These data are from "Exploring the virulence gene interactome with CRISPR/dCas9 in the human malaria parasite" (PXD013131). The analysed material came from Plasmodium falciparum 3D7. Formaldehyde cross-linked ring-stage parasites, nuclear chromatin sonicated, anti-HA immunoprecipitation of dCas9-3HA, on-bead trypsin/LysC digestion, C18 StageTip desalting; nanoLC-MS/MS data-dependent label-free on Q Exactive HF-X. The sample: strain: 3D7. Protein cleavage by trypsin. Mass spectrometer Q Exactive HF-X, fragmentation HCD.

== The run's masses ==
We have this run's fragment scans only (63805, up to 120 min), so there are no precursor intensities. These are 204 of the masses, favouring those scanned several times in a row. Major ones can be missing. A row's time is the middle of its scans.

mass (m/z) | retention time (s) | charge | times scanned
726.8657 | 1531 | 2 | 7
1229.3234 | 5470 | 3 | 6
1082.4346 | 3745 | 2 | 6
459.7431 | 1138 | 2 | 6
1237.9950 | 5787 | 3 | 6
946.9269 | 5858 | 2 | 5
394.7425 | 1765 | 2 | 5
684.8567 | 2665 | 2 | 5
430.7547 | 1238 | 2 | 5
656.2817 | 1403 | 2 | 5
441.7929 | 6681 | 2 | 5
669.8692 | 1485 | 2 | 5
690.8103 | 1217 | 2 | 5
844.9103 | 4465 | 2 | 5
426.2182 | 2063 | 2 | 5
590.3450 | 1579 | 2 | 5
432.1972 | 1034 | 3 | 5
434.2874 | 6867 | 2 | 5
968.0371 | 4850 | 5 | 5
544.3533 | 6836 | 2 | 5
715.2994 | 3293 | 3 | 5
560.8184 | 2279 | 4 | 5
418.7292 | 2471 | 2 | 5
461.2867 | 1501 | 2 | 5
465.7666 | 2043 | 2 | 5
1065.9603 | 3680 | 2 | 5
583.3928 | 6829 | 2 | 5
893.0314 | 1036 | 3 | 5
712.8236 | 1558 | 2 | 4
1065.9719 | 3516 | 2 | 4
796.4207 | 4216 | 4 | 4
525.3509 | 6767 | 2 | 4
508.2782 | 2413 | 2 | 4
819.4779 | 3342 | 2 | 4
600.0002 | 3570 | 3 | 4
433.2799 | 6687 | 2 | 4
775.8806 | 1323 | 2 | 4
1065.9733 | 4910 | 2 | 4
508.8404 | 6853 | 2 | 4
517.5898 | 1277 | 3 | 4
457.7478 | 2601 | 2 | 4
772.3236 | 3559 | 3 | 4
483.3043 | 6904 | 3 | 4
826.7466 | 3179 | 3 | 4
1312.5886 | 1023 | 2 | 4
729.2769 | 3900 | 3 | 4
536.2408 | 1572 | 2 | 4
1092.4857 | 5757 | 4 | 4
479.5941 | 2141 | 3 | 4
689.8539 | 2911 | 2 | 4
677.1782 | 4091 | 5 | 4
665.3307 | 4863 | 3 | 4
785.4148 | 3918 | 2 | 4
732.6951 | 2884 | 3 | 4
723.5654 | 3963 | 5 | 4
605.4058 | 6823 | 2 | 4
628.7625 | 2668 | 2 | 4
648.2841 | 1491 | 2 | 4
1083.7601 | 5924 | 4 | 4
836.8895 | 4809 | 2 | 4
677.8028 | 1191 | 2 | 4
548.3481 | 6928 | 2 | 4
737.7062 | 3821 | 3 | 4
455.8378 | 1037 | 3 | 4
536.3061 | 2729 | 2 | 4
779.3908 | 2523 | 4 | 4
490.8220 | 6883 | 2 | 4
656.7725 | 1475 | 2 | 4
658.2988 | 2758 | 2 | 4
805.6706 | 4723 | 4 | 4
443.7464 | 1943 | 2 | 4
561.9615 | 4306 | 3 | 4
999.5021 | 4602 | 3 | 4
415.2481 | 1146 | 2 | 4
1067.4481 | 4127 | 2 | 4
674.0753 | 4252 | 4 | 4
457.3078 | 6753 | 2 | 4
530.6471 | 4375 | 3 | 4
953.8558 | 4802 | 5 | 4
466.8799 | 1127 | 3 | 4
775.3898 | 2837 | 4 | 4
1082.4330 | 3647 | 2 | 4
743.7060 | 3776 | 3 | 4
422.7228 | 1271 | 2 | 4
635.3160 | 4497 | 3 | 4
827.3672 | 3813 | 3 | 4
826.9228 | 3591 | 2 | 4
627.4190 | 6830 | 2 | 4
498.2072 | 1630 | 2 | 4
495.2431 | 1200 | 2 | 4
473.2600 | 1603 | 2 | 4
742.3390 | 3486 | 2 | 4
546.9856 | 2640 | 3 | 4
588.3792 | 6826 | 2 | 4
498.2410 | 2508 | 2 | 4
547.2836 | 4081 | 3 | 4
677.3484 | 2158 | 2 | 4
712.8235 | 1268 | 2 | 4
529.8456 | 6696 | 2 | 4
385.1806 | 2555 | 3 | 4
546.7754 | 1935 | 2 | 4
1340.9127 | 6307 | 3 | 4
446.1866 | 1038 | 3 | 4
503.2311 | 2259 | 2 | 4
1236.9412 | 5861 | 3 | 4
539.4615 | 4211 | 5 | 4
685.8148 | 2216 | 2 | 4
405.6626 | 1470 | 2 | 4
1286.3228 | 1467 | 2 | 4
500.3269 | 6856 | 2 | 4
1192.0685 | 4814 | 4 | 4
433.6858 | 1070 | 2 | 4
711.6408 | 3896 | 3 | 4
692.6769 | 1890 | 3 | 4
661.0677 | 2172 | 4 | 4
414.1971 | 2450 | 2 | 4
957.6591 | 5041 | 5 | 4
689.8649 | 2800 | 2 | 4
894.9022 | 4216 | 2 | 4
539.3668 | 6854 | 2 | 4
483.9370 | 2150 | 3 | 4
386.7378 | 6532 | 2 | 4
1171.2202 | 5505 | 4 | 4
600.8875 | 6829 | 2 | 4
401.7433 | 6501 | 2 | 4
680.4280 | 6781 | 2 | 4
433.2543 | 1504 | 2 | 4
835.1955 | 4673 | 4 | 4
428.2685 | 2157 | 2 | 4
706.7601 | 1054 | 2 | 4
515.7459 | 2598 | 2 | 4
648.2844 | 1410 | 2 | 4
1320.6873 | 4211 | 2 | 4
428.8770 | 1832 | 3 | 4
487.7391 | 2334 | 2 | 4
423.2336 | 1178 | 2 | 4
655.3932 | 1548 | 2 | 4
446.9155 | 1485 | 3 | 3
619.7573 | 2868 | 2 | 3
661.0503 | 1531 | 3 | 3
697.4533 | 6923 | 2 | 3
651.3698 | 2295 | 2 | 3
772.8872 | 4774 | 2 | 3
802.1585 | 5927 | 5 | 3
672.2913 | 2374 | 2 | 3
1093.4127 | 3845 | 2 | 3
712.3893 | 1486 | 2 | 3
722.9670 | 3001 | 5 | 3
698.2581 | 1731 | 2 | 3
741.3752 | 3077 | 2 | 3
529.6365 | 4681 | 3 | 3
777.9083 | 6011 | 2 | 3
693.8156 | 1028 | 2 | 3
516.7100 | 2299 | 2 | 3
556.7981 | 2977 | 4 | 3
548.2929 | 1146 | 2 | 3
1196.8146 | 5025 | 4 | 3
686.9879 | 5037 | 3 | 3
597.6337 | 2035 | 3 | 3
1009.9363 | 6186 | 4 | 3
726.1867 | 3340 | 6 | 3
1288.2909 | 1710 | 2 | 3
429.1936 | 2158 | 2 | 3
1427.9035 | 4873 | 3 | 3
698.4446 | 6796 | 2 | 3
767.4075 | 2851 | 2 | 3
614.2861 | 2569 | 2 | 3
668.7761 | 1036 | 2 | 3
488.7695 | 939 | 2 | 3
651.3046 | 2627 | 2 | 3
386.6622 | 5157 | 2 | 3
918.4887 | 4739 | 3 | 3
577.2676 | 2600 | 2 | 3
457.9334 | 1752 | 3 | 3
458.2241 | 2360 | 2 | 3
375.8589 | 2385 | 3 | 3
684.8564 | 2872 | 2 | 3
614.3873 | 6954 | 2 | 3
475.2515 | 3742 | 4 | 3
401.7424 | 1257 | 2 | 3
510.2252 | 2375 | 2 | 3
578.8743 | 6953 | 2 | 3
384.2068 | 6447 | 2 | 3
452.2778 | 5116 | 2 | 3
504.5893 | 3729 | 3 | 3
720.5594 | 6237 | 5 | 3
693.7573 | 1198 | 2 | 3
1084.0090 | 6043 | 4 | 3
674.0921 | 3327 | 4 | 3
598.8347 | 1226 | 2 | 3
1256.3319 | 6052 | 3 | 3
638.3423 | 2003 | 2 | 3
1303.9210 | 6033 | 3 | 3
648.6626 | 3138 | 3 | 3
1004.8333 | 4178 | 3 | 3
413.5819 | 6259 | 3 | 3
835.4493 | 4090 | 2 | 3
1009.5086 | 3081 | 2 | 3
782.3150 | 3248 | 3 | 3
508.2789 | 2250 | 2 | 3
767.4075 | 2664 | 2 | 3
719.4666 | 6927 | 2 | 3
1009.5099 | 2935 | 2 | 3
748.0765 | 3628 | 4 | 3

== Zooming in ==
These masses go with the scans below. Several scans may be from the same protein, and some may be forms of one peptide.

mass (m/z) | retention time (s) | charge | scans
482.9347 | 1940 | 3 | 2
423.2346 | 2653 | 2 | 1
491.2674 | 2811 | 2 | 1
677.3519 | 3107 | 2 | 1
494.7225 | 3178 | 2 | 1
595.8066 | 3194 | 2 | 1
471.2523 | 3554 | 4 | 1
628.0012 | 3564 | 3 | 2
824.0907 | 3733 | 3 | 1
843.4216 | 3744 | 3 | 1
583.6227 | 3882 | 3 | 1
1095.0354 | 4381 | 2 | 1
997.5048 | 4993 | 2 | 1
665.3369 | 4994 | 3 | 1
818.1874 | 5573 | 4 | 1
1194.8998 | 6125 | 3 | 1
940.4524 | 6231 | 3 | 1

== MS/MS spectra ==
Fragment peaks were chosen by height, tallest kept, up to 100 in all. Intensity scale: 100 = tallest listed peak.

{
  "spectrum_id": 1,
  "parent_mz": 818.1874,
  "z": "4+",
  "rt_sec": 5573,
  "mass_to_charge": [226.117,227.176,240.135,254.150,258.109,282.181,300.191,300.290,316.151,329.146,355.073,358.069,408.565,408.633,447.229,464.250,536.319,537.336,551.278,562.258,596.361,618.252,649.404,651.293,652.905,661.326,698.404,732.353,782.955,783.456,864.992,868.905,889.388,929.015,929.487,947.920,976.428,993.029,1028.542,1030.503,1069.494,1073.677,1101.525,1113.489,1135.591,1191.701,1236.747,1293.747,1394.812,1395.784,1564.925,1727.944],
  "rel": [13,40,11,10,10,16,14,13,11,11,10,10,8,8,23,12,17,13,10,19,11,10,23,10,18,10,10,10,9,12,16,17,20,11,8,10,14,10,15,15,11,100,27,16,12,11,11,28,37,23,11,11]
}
Matches: {"LVSIDATSENALAQEYGITGYPTLILFNKK": "90%"}
Matched peaks:
m/z 227.176: internal LI
m/z 258.109: internal QE
m/z 282.181: b(3)-H2O
m/z 300.191: b(3)
m/z 316.151: internal SID
m/z 329.146: internal AQE
m/z 536.319: y(4)
m/z 537.336: y(9) 2+
m/z 649.404: y(5)
m/z 782.955: y(14) 2+
m/z 783.456: y(14) 2+ 13C
m/z 929.015: y(16) 2+
m/z 993.029: y(17) 2+
m/z 1028.542: y(18) 2+
m/z 1030.503: b(10)
m/z 1073.677: y(9)
m/z 1101.525: b(11)
m/z 1236.747: y(10)
m/z 1293.747: y(11)
m/z 1394.812: y(12)
m/z 1564.925: y(14)
m/z 1727.944: y(15)

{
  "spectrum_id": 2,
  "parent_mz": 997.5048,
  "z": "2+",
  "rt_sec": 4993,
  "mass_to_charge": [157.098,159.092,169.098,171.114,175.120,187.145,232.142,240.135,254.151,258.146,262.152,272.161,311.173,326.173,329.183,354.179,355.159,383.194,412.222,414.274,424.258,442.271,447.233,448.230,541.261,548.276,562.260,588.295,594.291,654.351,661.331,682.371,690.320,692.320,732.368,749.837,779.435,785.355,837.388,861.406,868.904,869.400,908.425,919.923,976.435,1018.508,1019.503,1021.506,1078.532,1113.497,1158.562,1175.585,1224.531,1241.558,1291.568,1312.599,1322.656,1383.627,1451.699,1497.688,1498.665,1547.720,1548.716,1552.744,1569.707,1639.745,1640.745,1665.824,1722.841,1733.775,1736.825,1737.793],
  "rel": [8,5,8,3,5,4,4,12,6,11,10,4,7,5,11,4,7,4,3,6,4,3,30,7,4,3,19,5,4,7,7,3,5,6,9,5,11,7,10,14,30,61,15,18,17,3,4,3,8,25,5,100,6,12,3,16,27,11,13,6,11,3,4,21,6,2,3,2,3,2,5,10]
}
Matches: {"ASLGLTEFPGLAFQSNEGR": "99%"}
Matched peaks:
m/z 175.120: y(1)
m/z 232.142: y(2)
m/z 240.135: internal SLG-H2O
m/z 254.151: b(3)-H2O
m/z 258.146: internal SLG
m/z 272.161: b(3)
m/z 311.173: b(4)-H2O
m/z 329.183: b(4)
m/z 414.274: a(5)
m/z 424.258: b(5)-H2O
m/z 442.271: b(5)
m/z 562.260: y(5)
m/z 588.295: y(11) 2+
m/z 654.351: b(7)-H2O
m/z 690.320: y(6)
m/z 837.388: y(7)
m/z 908.425: y(8)
m/z 1021.506: y(9)
m/z 1078.532: y(10)
m/z 1158.562: y(11)-NH3
m/z 1175.585: y(11)
m/z 1322.656: y(12)
m/z 1451.699: y(13)
m/z 1552.744: y(14)
m/z 1665.824: y(15)
m/z 1722.841: y(16)

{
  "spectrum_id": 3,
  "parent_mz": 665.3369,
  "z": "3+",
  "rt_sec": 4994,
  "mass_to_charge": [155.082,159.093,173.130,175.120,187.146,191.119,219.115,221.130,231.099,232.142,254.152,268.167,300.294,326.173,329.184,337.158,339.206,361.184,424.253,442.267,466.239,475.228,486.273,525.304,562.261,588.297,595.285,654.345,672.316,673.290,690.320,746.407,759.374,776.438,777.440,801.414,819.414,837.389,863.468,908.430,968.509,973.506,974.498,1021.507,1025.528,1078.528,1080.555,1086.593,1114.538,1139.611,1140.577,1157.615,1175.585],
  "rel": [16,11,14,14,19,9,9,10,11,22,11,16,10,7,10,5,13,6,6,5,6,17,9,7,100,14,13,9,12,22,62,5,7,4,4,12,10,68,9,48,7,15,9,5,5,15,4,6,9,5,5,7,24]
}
Same neutral mass as scan 2, at another charge and at about the same time. Shared peaks include that scan's y(5), y(6), y(7), y(8), y(9), y(10), y(11) and y(11) 2+.
Matches: {"ASLGLTEFPGLAFQSNEGR": "99%"}
Matched peaks:
m/z 155.082: internal PG
m/z 175.120: y(1)
m/z 191.119: internal AF-CO
m/z 219.115: internal AF
m/z 231.099: internal TE
m/z 232.142: y(2)
m/z 254.152: b(3)-H2O
m/z 268.167: internal PGL
m/z 329.184: b(4)
m/z 339.206: internal PGLA
m/z 361.184: y(3)
m/z 424.253: b(5)-H2O
m/z 442.267: b(5)
m/z 475.228: y(4)
m/z 486.273: internal PGLAF
m/z 525.304: b(6)-H2O
m/z 562.261: y(5)
m/z 588.297: y(11) 2+
m/z 654.345: b(7)-H2O
m/z 672.316: y(6)-H2O
m/z 673.290: y(6)-NH3
m/z 690.320: y(6)
m/z 801.414: b(8)-H2O
m/z 837.389: y(7)
m/z 908.430: y(8)
m/z 973.506: b(10)
m/z 1021.507: y(9)
m/z 1078.528: y(10)
m/z 1086.593: b(11)
m/z 1139.611: b(12)-H2O
m/z 1157.615: b(12)
m/z 1175.585: y(11)

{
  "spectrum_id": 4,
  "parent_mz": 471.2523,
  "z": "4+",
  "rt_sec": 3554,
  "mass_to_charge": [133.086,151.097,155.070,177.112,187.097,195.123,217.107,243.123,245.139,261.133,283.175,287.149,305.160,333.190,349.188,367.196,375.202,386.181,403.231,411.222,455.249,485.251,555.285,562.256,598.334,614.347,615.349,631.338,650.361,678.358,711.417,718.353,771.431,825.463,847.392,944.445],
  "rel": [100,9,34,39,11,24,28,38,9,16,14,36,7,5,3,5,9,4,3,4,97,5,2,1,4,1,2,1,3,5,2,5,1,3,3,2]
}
Matches: {"THFVLLNIPEYAEHAK": "90%"}
Matched peaks:
m/z 386.181: b(3)
m/z 485.251: b(4)
m/z 555.285: y(5)
m/z 598.334: b(5)
m/z 711.417: b(6)
m/z 718.353: y(6)
m/z 825.463: b(7)
m/z 847.392: y(7)
m/z 944.445: y(8)

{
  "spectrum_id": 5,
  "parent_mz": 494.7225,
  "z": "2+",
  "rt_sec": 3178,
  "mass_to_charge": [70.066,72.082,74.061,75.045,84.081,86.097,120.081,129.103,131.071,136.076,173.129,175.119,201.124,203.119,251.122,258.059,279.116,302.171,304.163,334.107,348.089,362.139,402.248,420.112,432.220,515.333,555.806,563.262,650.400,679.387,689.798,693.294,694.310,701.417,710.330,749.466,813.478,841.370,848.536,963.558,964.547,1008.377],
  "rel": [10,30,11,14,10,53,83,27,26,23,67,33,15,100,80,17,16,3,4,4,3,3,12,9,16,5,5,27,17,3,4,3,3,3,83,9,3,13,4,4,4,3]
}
Matches: {"FMFMQER": "99%"}
Matched peaks:
m/z 120.081: immonium F
m/z 175.119: y(1)
m/z 251.122: a(2)
m/z 279.116: b(2)
m/z 304.163: y(2)
m/z 432.220: y(3)
m/z 563.262: y(4)
m/z 710.330: y(5)
m/z 841.370: y(6)

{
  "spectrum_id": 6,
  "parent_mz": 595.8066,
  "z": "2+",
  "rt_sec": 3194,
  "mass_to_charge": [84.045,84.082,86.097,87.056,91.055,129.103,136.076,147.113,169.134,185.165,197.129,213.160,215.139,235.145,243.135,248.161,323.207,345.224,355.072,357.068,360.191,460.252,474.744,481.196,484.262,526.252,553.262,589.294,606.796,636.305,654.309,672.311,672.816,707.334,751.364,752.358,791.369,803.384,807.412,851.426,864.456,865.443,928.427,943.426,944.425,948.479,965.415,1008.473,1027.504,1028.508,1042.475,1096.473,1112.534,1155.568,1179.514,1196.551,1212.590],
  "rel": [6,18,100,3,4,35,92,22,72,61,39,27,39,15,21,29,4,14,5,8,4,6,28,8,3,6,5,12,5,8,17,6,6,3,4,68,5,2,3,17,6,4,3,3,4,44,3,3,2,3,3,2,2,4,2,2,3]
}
Matches: {"LEPVYEDLGR": "99%"}
Matched peaks:
m/z 84.045: immonium E-H2O
m/z 86.097: immonium L/I
m/z 136.076: immonium Y
m/z 169.134: internal PV-CO
m/z 197.129: internal PV
m/z 215.139: a(2)
m/z 243.135: b(2)
m/z 345.224: y(3)
m/z 360.191: internal PVY
m/z 460.252: y(4)
m/z 474.744: y(8) 2+
m/z 589.294: y(5)
m/z 752.358: y(6)
m/z 851.426: y(7)
m/z 948.479: y(8)
Probable co-eluting peptide: VIMSAPPKDDTPIYVMGINHHQYDTK, charge 5, m/z 594.90; its peaks: y(1) 147.113, b(2) 213.160, y(2) 248.161, y(4) 526.252, y(5) 654.309, y(6) 791.369, y(7) 928.427, y(8) 1042.475, b(11) 1155.568

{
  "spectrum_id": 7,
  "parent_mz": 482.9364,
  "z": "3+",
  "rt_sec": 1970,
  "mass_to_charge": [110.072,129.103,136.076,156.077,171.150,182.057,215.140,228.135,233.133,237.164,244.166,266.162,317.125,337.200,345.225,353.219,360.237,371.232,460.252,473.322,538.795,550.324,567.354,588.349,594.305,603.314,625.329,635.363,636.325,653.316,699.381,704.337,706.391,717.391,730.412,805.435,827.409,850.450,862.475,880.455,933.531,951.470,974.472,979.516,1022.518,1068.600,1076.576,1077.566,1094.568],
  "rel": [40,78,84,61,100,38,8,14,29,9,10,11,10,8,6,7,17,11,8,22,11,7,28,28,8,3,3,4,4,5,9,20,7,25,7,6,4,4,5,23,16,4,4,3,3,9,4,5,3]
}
Matches: {"KLEPVYEDLGRK": "99%"}
Matched peaks:
m/z 129.103: y(1)-H2O
m/z 136.076: immonium Y
m/z 237.164: y(4) 2+
m/z 353.219: b(3)-H2O
m/z 360.237: y(3)
m/z 371.232: b(3)
m/z 473.322: y(4)
m/z 538.795: y(9) 2+
m/z 550.324: b(5)-NH3
m/z 567.354: b(5)
m/z 588.349: y(5)
m/z 594.305: y(10)-H2O 2+
m/z 603.314: y(10) 2+
m/z 699.381: y(6)-H2O
m/z 717.391: y(6)
m/z 730.412: b(6)
m/z 880.455: y(7)
m/z 979.516: y(8)
m/z 1076.576: y(9)

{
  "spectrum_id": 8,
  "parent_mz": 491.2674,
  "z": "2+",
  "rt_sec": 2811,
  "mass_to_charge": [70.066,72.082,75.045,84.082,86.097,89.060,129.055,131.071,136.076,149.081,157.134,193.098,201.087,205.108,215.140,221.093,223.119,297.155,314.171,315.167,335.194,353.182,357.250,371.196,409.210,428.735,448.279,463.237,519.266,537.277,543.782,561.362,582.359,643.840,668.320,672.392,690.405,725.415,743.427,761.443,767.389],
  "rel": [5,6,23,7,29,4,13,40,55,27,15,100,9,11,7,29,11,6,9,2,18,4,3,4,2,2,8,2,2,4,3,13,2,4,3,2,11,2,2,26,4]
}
Matches: {"GYAELLSTK": "99%"}
Matched peaks:
m/z 84.082: immonium K-NH3
m/z 86.097: immonium L/I
m/z 136.076: immonium Y
m/z 193.098: a(2)
m/z 201.087: internal AE
m/z 221.093: b(2)
m/z 314.171: internal AEL
m/z 335.194: y(3)
m/z 448.279: y(4)
m/z 561.362: y(5)
m/z 672.392: y(6)-H2O
m/z 690.405: y(6)
m/z 743.427: y(7)-H2O
m/z 761.443: y(7)

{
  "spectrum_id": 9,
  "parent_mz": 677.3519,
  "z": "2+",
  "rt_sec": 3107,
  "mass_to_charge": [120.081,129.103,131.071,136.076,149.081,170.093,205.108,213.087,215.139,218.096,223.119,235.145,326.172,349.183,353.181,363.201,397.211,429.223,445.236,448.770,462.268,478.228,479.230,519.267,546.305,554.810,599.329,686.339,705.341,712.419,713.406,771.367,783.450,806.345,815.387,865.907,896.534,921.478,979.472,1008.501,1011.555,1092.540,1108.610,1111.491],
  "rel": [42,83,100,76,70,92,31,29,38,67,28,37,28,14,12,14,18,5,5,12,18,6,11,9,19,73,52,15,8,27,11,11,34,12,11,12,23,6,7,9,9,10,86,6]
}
Matches: {"NMPDLAIHISSR": "99%"}
Matched peaks:
m/z 218.096: a(2)
m/z 326.172: internal PDL
m/z 349.183: y(3)
m/z 397.211: internal PDLA
m/z 445.236: y(4)-NH3
m/z 448.770: y(8) 2+
m/z 462.268: y(4)
m/z 546.305: y(10)-NH3 2+
m/z 554.810: y(10) 2+
m/z 599.329: y(5)
m/z 712.419: y(6)
m/z 783.450: y(7)
m/z 896.534: y(8)
m/z 1011.555: y(9)
m/z 1092.540: b(10)
m/z 1108.610: y(10)

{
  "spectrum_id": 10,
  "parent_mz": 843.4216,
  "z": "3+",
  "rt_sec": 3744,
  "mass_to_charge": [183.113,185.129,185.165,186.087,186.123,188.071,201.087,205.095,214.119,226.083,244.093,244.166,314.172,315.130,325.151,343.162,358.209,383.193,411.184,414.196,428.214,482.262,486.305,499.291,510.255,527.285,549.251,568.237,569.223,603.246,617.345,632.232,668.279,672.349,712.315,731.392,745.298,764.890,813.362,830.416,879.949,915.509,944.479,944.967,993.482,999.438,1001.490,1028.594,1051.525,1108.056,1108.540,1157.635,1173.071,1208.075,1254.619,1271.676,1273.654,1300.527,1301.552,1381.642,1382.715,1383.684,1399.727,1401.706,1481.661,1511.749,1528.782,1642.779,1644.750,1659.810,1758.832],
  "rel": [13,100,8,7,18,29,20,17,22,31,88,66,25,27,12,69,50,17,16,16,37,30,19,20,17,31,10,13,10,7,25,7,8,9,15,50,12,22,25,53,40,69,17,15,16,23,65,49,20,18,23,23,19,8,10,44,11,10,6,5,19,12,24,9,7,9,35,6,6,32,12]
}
Matches: {"LAENVNEVMEQNELALNMKNPK": "99%"}
Matched peaks:
m/z 185.129: b(2)
m/z 186.123: internal NV-CO
m/z 201.087: internal AE
m/z 214.119: internal NV
m/z 226.083: internal EN-H2O
m/z 244.093: internal EN
m/z 244.166: y(2)
m/z 314.172: b(3)
m/z 315.130: internal AEN
m/z 325.151: internal ENV-H2O
m/z 343.162: internal ENV
m/z 358.209: y(3)
m/z 411.184: b(4)-NH3
m/z 414.196: internal AENV
m/z 428.214: b(4)
m/z 486.305: y(4)
m/z 499.291: a(5)
m/z 510.255: b(5)-NH3
m/z 527.285: b(5)
m/z 617.345: y(5)
m/z 731.392: y(6)
m/z 764.890: y(13) 2+
m/z 830.416: y(14) 2+
m/z 879.949: y(15) 2+
m/z 915.509: y(8)
m/z 944.479: y(16) 2+
m/z 1001.490: y(17) 2+
m/z 1028.594: y(9)
m/z 1108.056: y(19) 2+
m/z 1157.635: y(10)
m/z 1208.075: y(21) 2+
m/z 1271.676: y(11)
m/z 1382.715: y(12)-NH3
m/z 1399.727: y(12)
m/z 1511.749: y(13)-NH3
m/z 1528.782: y(13)
m/z 1642.779: y(14)-NH3
m/z 1659.810: y(14)

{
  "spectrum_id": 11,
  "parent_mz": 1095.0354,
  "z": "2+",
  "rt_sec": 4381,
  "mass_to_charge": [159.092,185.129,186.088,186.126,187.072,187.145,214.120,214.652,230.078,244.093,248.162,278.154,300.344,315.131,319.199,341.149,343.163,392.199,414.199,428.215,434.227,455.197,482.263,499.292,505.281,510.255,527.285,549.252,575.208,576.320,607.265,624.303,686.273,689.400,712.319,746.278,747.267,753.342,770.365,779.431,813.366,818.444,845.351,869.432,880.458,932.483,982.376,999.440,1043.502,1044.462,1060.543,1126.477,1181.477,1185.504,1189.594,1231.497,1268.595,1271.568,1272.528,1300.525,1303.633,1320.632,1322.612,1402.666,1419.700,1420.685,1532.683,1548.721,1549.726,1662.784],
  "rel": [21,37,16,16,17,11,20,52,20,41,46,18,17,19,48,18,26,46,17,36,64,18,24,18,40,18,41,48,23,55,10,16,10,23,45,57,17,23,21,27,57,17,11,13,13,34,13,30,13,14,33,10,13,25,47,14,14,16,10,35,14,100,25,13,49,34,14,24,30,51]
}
Against scan 10, this peptide measures about 339.19 Da lighter. The peaks in common include scan 10's b(2), b(4) and b(5). Moved by the same mass: that scan's y(5) to 278.154 (y(2) here), y(6) to 392.199 (y(3) here), y(8) to 576.320 (y(5) here), y(9) to 689.400 (y(6) here), y(10) to 818.444 (y(7) here).
Matches: {"LAENVNEVMEQNELALNMK": "99%"}
Matched peaks:
m/z 185.129: b(2)
m/z 278.154: y(2)
m/z 315.131: internal AEN
m/z 343.163: internal ENV
m/z 392.199: y(3)
m/z 414.199: internal AENV
m/z 428.215: b(4)
m/z 499.292: a(5)
m/z 505.281: y(4)
m/z 510.255: b(5)-NH3
m/z 527.285: b(5)
m/z 576.320: y(5)
m/z 624.303: b(6)-NH3
m/z 689.400: y(6)
m/z 753.342: b(7)-NH3
m/z 770.365: b(7)
m/z 818.444: y(7)
m/z 869.432: b(8)
m/z 932.483: y(8)
m/z 1043.502: y(9)-NH3
m/z 1060.543: y(9)
m/z 1189.594: y(10)
m/z 1320.632: y(11)
m/z 1402.666: y(12)-NH3
m/z 1419.700: y(12)
m/z 1548.721: y(13)
m/z 1549.726: y(13) 13C
m/z 1662.784: y(14)

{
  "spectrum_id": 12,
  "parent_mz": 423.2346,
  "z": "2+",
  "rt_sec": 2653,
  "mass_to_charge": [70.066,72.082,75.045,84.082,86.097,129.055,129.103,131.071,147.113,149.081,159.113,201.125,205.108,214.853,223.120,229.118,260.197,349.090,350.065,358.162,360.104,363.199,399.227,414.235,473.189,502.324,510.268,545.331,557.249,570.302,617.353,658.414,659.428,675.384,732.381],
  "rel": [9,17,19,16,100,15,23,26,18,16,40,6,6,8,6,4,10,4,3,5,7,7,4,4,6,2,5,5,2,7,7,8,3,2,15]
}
Matches: {"LDDELLK": "90%"}
Matched peaks:
m/z 84.082: immonium K-NH3
m/z 86.097: immonium L/I
m/z 129.103: y(1)-H2O
m/z 147.113: y(1)
m/z 201.125: a(2)
m/z 229.118: b(2)
m/z 260.197: y(2)
m/z 358.162: internal DEL
m/z 360.104: internal DDE
m/z 414.235: precursor-H2O 2+
m/z 473.189: b(4)
m/z 502.324: y(4)
m/z 617.353: y(5)
m/z 732.381: y(6)

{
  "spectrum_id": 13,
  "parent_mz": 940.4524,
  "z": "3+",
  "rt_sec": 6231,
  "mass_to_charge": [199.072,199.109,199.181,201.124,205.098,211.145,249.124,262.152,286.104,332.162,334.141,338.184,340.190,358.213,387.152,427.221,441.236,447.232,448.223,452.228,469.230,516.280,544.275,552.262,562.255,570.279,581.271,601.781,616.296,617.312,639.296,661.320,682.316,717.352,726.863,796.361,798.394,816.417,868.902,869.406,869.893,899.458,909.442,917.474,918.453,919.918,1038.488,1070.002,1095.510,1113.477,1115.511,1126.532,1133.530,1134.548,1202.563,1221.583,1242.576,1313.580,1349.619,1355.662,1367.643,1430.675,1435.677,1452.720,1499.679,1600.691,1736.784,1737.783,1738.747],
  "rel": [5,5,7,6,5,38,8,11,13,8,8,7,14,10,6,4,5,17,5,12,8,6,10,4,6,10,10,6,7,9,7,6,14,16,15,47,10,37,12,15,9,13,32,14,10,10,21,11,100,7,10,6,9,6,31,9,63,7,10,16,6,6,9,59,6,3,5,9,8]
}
Matches: {"TPLEEFVTSESFPLFGEINTENYR": "99%"}
Matched peaks:
m/z 199.109: b(2)
m/z 201.124: internal VT
m/z 205.098: internal FG
m/z 211.145: internal PL
m/z 332.162: internal SFP
m/z 334.141: internal FGE
m/z 338.184: y(2)
m/z 340.190: internal PLE
m/z 358.213: internal FPL
m/z 441.236: b(4)
m/z 452.228: y(3)
m/z 469.230: internal PLEE
m/z 544.275: internal PLFGE
m/z 570.279: b(5)
m/z 581.271: y(4)
m/z 616.296: internal PLEEF
m/z 682.316: y(5)
m/z 717.352: b(6)
m/z 726.863: y(12) 2+
m/z 796.361: y(6)
m/z 816.417: b(7)
m/z 899.458: b(8)-H2O
m/z 909.442: y(7)
m/z 917.474: b(8)
m/z 1038.488: y(8)
m/z 1095.510: y(9)
m/z 1133.530: b(10)
m/z 1202.563: b(11)-H2O
m/z 1242.576: y(10)
m/z 1349.619: b(12)-H2O
m/z 1355.662: y(11)
m/z 1367.643: b(12)
m/z 1435.677: y(12)-NH3
m/z 1452.720: y(12)

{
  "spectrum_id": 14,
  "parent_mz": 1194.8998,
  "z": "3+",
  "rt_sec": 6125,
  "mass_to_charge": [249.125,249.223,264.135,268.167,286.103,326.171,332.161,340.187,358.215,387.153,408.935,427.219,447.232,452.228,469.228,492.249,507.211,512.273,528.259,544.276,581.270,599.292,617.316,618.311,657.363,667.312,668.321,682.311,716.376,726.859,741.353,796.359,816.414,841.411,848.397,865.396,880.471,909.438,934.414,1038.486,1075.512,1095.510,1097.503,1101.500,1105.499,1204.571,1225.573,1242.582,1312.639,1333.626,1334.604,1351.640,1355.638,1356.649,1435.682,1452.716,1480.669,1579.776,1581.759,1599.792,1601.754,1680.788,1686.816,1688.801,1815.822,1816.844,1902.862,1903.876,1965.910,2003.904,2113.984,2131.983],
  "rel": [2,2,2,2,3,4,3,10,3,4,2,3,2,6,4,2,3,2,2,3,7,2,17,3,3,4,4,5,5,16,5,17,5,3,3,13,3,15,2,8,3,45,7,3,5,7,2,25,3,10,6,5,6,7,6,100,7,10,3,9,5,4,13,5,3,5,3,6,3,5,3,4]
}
Compared with scan 13, the neutral mass is about 763.34 Da heavier. The peaks in common include that scan's y(6), y(7), y(8), y(9), y(10), y(11), y(12) and y(12) 2+. Shifted by that mass: that scan's b(4) to 1204.571 (b(10) here), b(5) to 1333.626 (b(11) here), b(6) to 1480.669 (b(12) here), b(7) to 1579.776 (b(13) here), b(8) to 1680.788 (b(14) here).
Matches: {"VEYDEKTPLEEFVTSESFPLFGEINTENYR": "99%"}
Matched peaks:
m/z 332.161: internal SFP
m/z 340.187: internal PLE
m/z 358.215: internal FPL
m/z 452.228: y(3)
m/z 469.228: internal PLEE
m/z 507.211: b(4)
m/z 544.276: internal PLFGE
m/z 581.270: y(4)
m/z 657.363: internal PLFGEI
m/z 667.312: b(11) 2+
m/z 682.311: y(5)
m/z 726.859: y(12) 2+
m/z 796.359: y(6)
m/z 865.396: b(7)
m/z 909.438: y(7)
m/z 1038.486: y(8)
m/z 1075.512: b(9)
m/z 1095.510: y(9)
m/z 1105.499: b(19)-H2O 2+
m/z 1204.571: b(10)
m/z 1225.573: y(10)-NH3
m/z 1242.582: y(10)
m/z 1333.626: b(11)
m/z 1355.638: y(11)
m/z 1356.649: y(11) 13C
m/z 1435.682: y(12)-NH3
m/z 1452.716: y(12)
m/z 1480.669: b(12)
m/z 1579.776: b(13)
m/z 1581.759: y(13)-H2O
m/z 1599.792: y(13)
m/z 1680.788: b(14)
m/z 1686.816: y(14)
m/z 1815.822: y(15)
m/z 1902.862: y(16)
m/z 1903.876: y(16) 13C
m/z 1965.910: b(17)-H2O
m/z 2003.904: y(17)
m/z 2113.984: b(18)-NH3

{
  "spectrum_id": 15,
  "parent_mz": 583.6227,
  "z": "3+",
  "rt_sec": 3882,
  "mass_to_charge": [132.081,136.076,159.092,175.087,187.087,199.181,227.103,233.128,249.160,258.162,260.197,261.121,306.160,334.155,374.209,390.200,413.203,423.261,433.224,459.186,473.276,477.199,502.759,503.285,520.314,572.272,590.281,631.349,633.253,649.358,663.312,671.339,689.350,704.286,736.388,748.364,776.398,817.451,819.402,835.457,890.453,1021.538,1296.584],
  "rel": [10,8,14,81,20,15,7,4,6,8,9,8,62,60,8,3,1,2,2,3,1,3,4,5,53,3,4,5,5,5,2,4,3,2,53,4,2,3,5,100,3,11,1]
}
Matches: {"LIPEYNEAANMLNEK": "90%"}
Matched peaks:
m/z 136.076: immonium Y
m/z 187.087: y(3)-NH3 2+
m/z 199.181: a(2)
m/z 390.200: y(3)
m/z 503.285: y(4)
m/z 748.364: y(6)
m/z 819.402: y(7)
m/z 890.453: y(8)
m/z 1296.584: y(11)

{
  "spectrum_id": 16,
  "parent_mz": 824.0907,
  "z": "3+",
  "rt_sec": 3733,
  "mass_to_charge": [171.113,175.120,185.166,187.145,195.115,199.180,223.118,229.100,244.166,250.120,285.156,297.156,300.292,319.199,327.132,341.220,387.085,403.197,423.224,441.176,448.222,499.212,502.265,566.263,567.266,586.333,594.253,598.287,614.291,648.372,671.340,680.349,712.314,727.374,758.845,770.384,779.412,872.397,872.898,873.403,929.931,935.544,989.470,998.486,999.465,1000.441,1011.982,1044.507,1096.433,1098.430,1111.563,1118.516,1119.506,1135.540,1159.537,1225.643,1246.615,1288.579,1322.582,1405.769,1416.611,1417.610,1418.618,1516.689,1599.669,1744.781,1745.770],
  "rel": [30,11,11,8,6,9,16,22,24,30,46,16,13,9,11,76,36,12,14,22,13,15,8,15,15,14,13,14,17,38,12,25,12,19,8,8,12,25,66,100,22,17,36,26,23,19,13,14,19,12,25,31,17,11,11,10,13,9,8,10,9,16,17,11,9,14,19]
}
Matches: {"RIDNDLFDEKLINNDSINPPK": "90%"}
Matched peaks:
m/z 171.113: y(3) 2+
m/z 244.166: y(2)
m/z 341.220: y(3)
m/z 614.291: b(5)
m/z 671.340: b(11)-H2O 2+
m/z 680.349: b(11) 2+
m/z 727.374: b(6)
m/z 989.470: b(8)
m/z 998.486: y(9)
m/z 1111.563: y(10)
m/z 1118.516: b(9)
m/z 1246.615: b(10)

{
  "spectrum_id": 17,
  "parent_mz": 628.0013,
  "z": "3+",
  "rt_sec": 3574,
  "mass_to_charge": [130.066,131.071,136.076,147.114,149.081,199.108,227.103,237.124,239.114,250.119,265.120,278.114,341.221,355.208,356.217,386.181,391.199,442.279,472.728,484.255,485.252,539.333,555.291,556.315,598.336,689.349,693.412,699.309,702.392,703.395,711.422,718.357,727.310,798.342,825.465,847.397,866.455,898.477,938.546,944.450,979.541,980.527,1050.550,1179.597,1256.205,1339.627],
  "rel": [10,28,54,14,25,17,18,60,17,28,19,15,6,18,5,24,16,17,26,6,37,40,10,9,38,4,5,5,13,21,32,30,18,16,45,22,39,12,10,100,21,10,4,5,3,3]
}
Same neutral mass as scan 4, in a different charge state and at about the same time. Recurring here: that scan's b(4), b(5), b(6), b(7), y(5), y(6), y(7) and y(8).
Matches: {"THFVLLNIPEYAEHAK": "99%"}
Matched peaks:
m/z 136.076: immonium Y
m/z 147.114: y(1)
m/z 199.108: internal PE-CO
m/z 227.103: internal PE
m/z 239.114: b(2)
m/z 341.221: internal LLN
m/z 355.208: y(3)
m/z 356.217: b(6) 2+
m/z 386.181: b(3)
m/z 472.728: y(8) 2+
m/z 484.255: y(4)
m/z 485.252: b(4)
m/z 555.291: y(5)
m/z 598.336: b(5)
m/z 693.412: b(6)-H2O
m/z 711.422: b(6)
m/z 718.357: y(6)
m/z 727.310: internal PEYAEH
m/z 825.465: b(7)
m/z 847.397: y(7)
m/z 938.546: b(8)
m/z 944.450: y(8)

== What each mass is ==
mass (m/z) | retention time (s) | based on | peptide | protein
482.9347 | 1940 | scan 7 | KLEPVYEDLGRK | Protein disulfide-isomerase (C0H4Y6)
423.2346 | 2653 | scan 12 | LDDELLK | Eukaryotic translation initiation factor 3 subunit C (Q8I5Y3)
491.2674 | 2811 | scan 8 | GYAELLSTK | Eukaryotic translation initiation factor 3 subunit C (Q8I5Y3)
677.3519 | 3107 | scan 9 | NMPDLAIHISSR | Eukaryotic translation initiation factor 3 subunit C (Q8I5Y3)
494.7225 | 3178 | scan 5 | FMFMQER | Eukaryotic translation initiation factor 3 subunit C (Q8I5Y3)
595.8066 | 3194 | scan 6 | LEPVYEDLGR | Protein disulfide-isomerase (C0H4Y6)
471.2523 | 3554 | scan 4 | THFVLLNIPEYAEHAK | Protein disulfide-isomerase (C0H4Y6)
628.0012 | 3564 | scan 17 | THFVLLNIPEYAEHAK | Protein disulfide-isomerase (C0H4Y6)
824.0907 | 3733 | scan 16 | RIDNDLFDEKLINNDSINPPK | Eukaryotic translation initiation factor 3 subunit C (Q8I5Y3)
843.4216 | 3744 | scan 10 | LAENVNEVMEQNELALNMKNPK | Eukaryotic translation initiation factor 3 subunit C (Q8I5Y3)
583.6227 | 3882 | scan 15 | LIPEYNEAANMLNEK | Protein disulfide-isomerase (C0H4Y6)
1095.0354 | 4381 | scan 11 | LAENVNEVMEQNELALNMK | Eukaryotic translation initiation factor 3 subunit C (Q8I5Y3)
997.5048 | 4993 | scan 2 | ASLGLTEFPGLAFQSNEGR | Protein disulfide-isomerase (C0H4Y6)
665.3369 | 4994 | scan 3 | ASLGLTEFPGLAFQSNEGR | Protein disulfide-isomerase (C0H4Y6)
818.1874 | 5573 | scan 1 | LVSIDATSENALAQEYGITGYPTLILFNKK | Protein disulfide-isomerase (C0H4Y6)
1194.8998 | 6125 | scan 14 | VEYDEKTPLEEFVTSESFPLFGEINTENYR | Protein disulfide-isomerase (C0H4Y6)
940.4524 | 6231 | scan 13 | TPLEEFVTSESFPLFGEINTENYR | Protein disulfide-isomerase (C0H4Y6)

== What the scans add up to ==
- Scans 1, 2, 3, 4, 6, 7, 13, 14, 15 and 17: 8 peptides of Protein disulfide-isomerase (PF3D7_0827900, C0H4Y6). These scans cover residues 66-80, 86-115, 210-239, 276-310 and 389-400 of its 483 residues.
- Scans 5, 8, 9, 10, 11, 12 and 16: 7 peptides of Eukaryotic translation initiation factor 3 subunit C (PF3D7_1206200, Q8I5Y3). These scans cover residues 337-345, 475-481, 519-530, 580-600 and 908-936 of its 984 residues.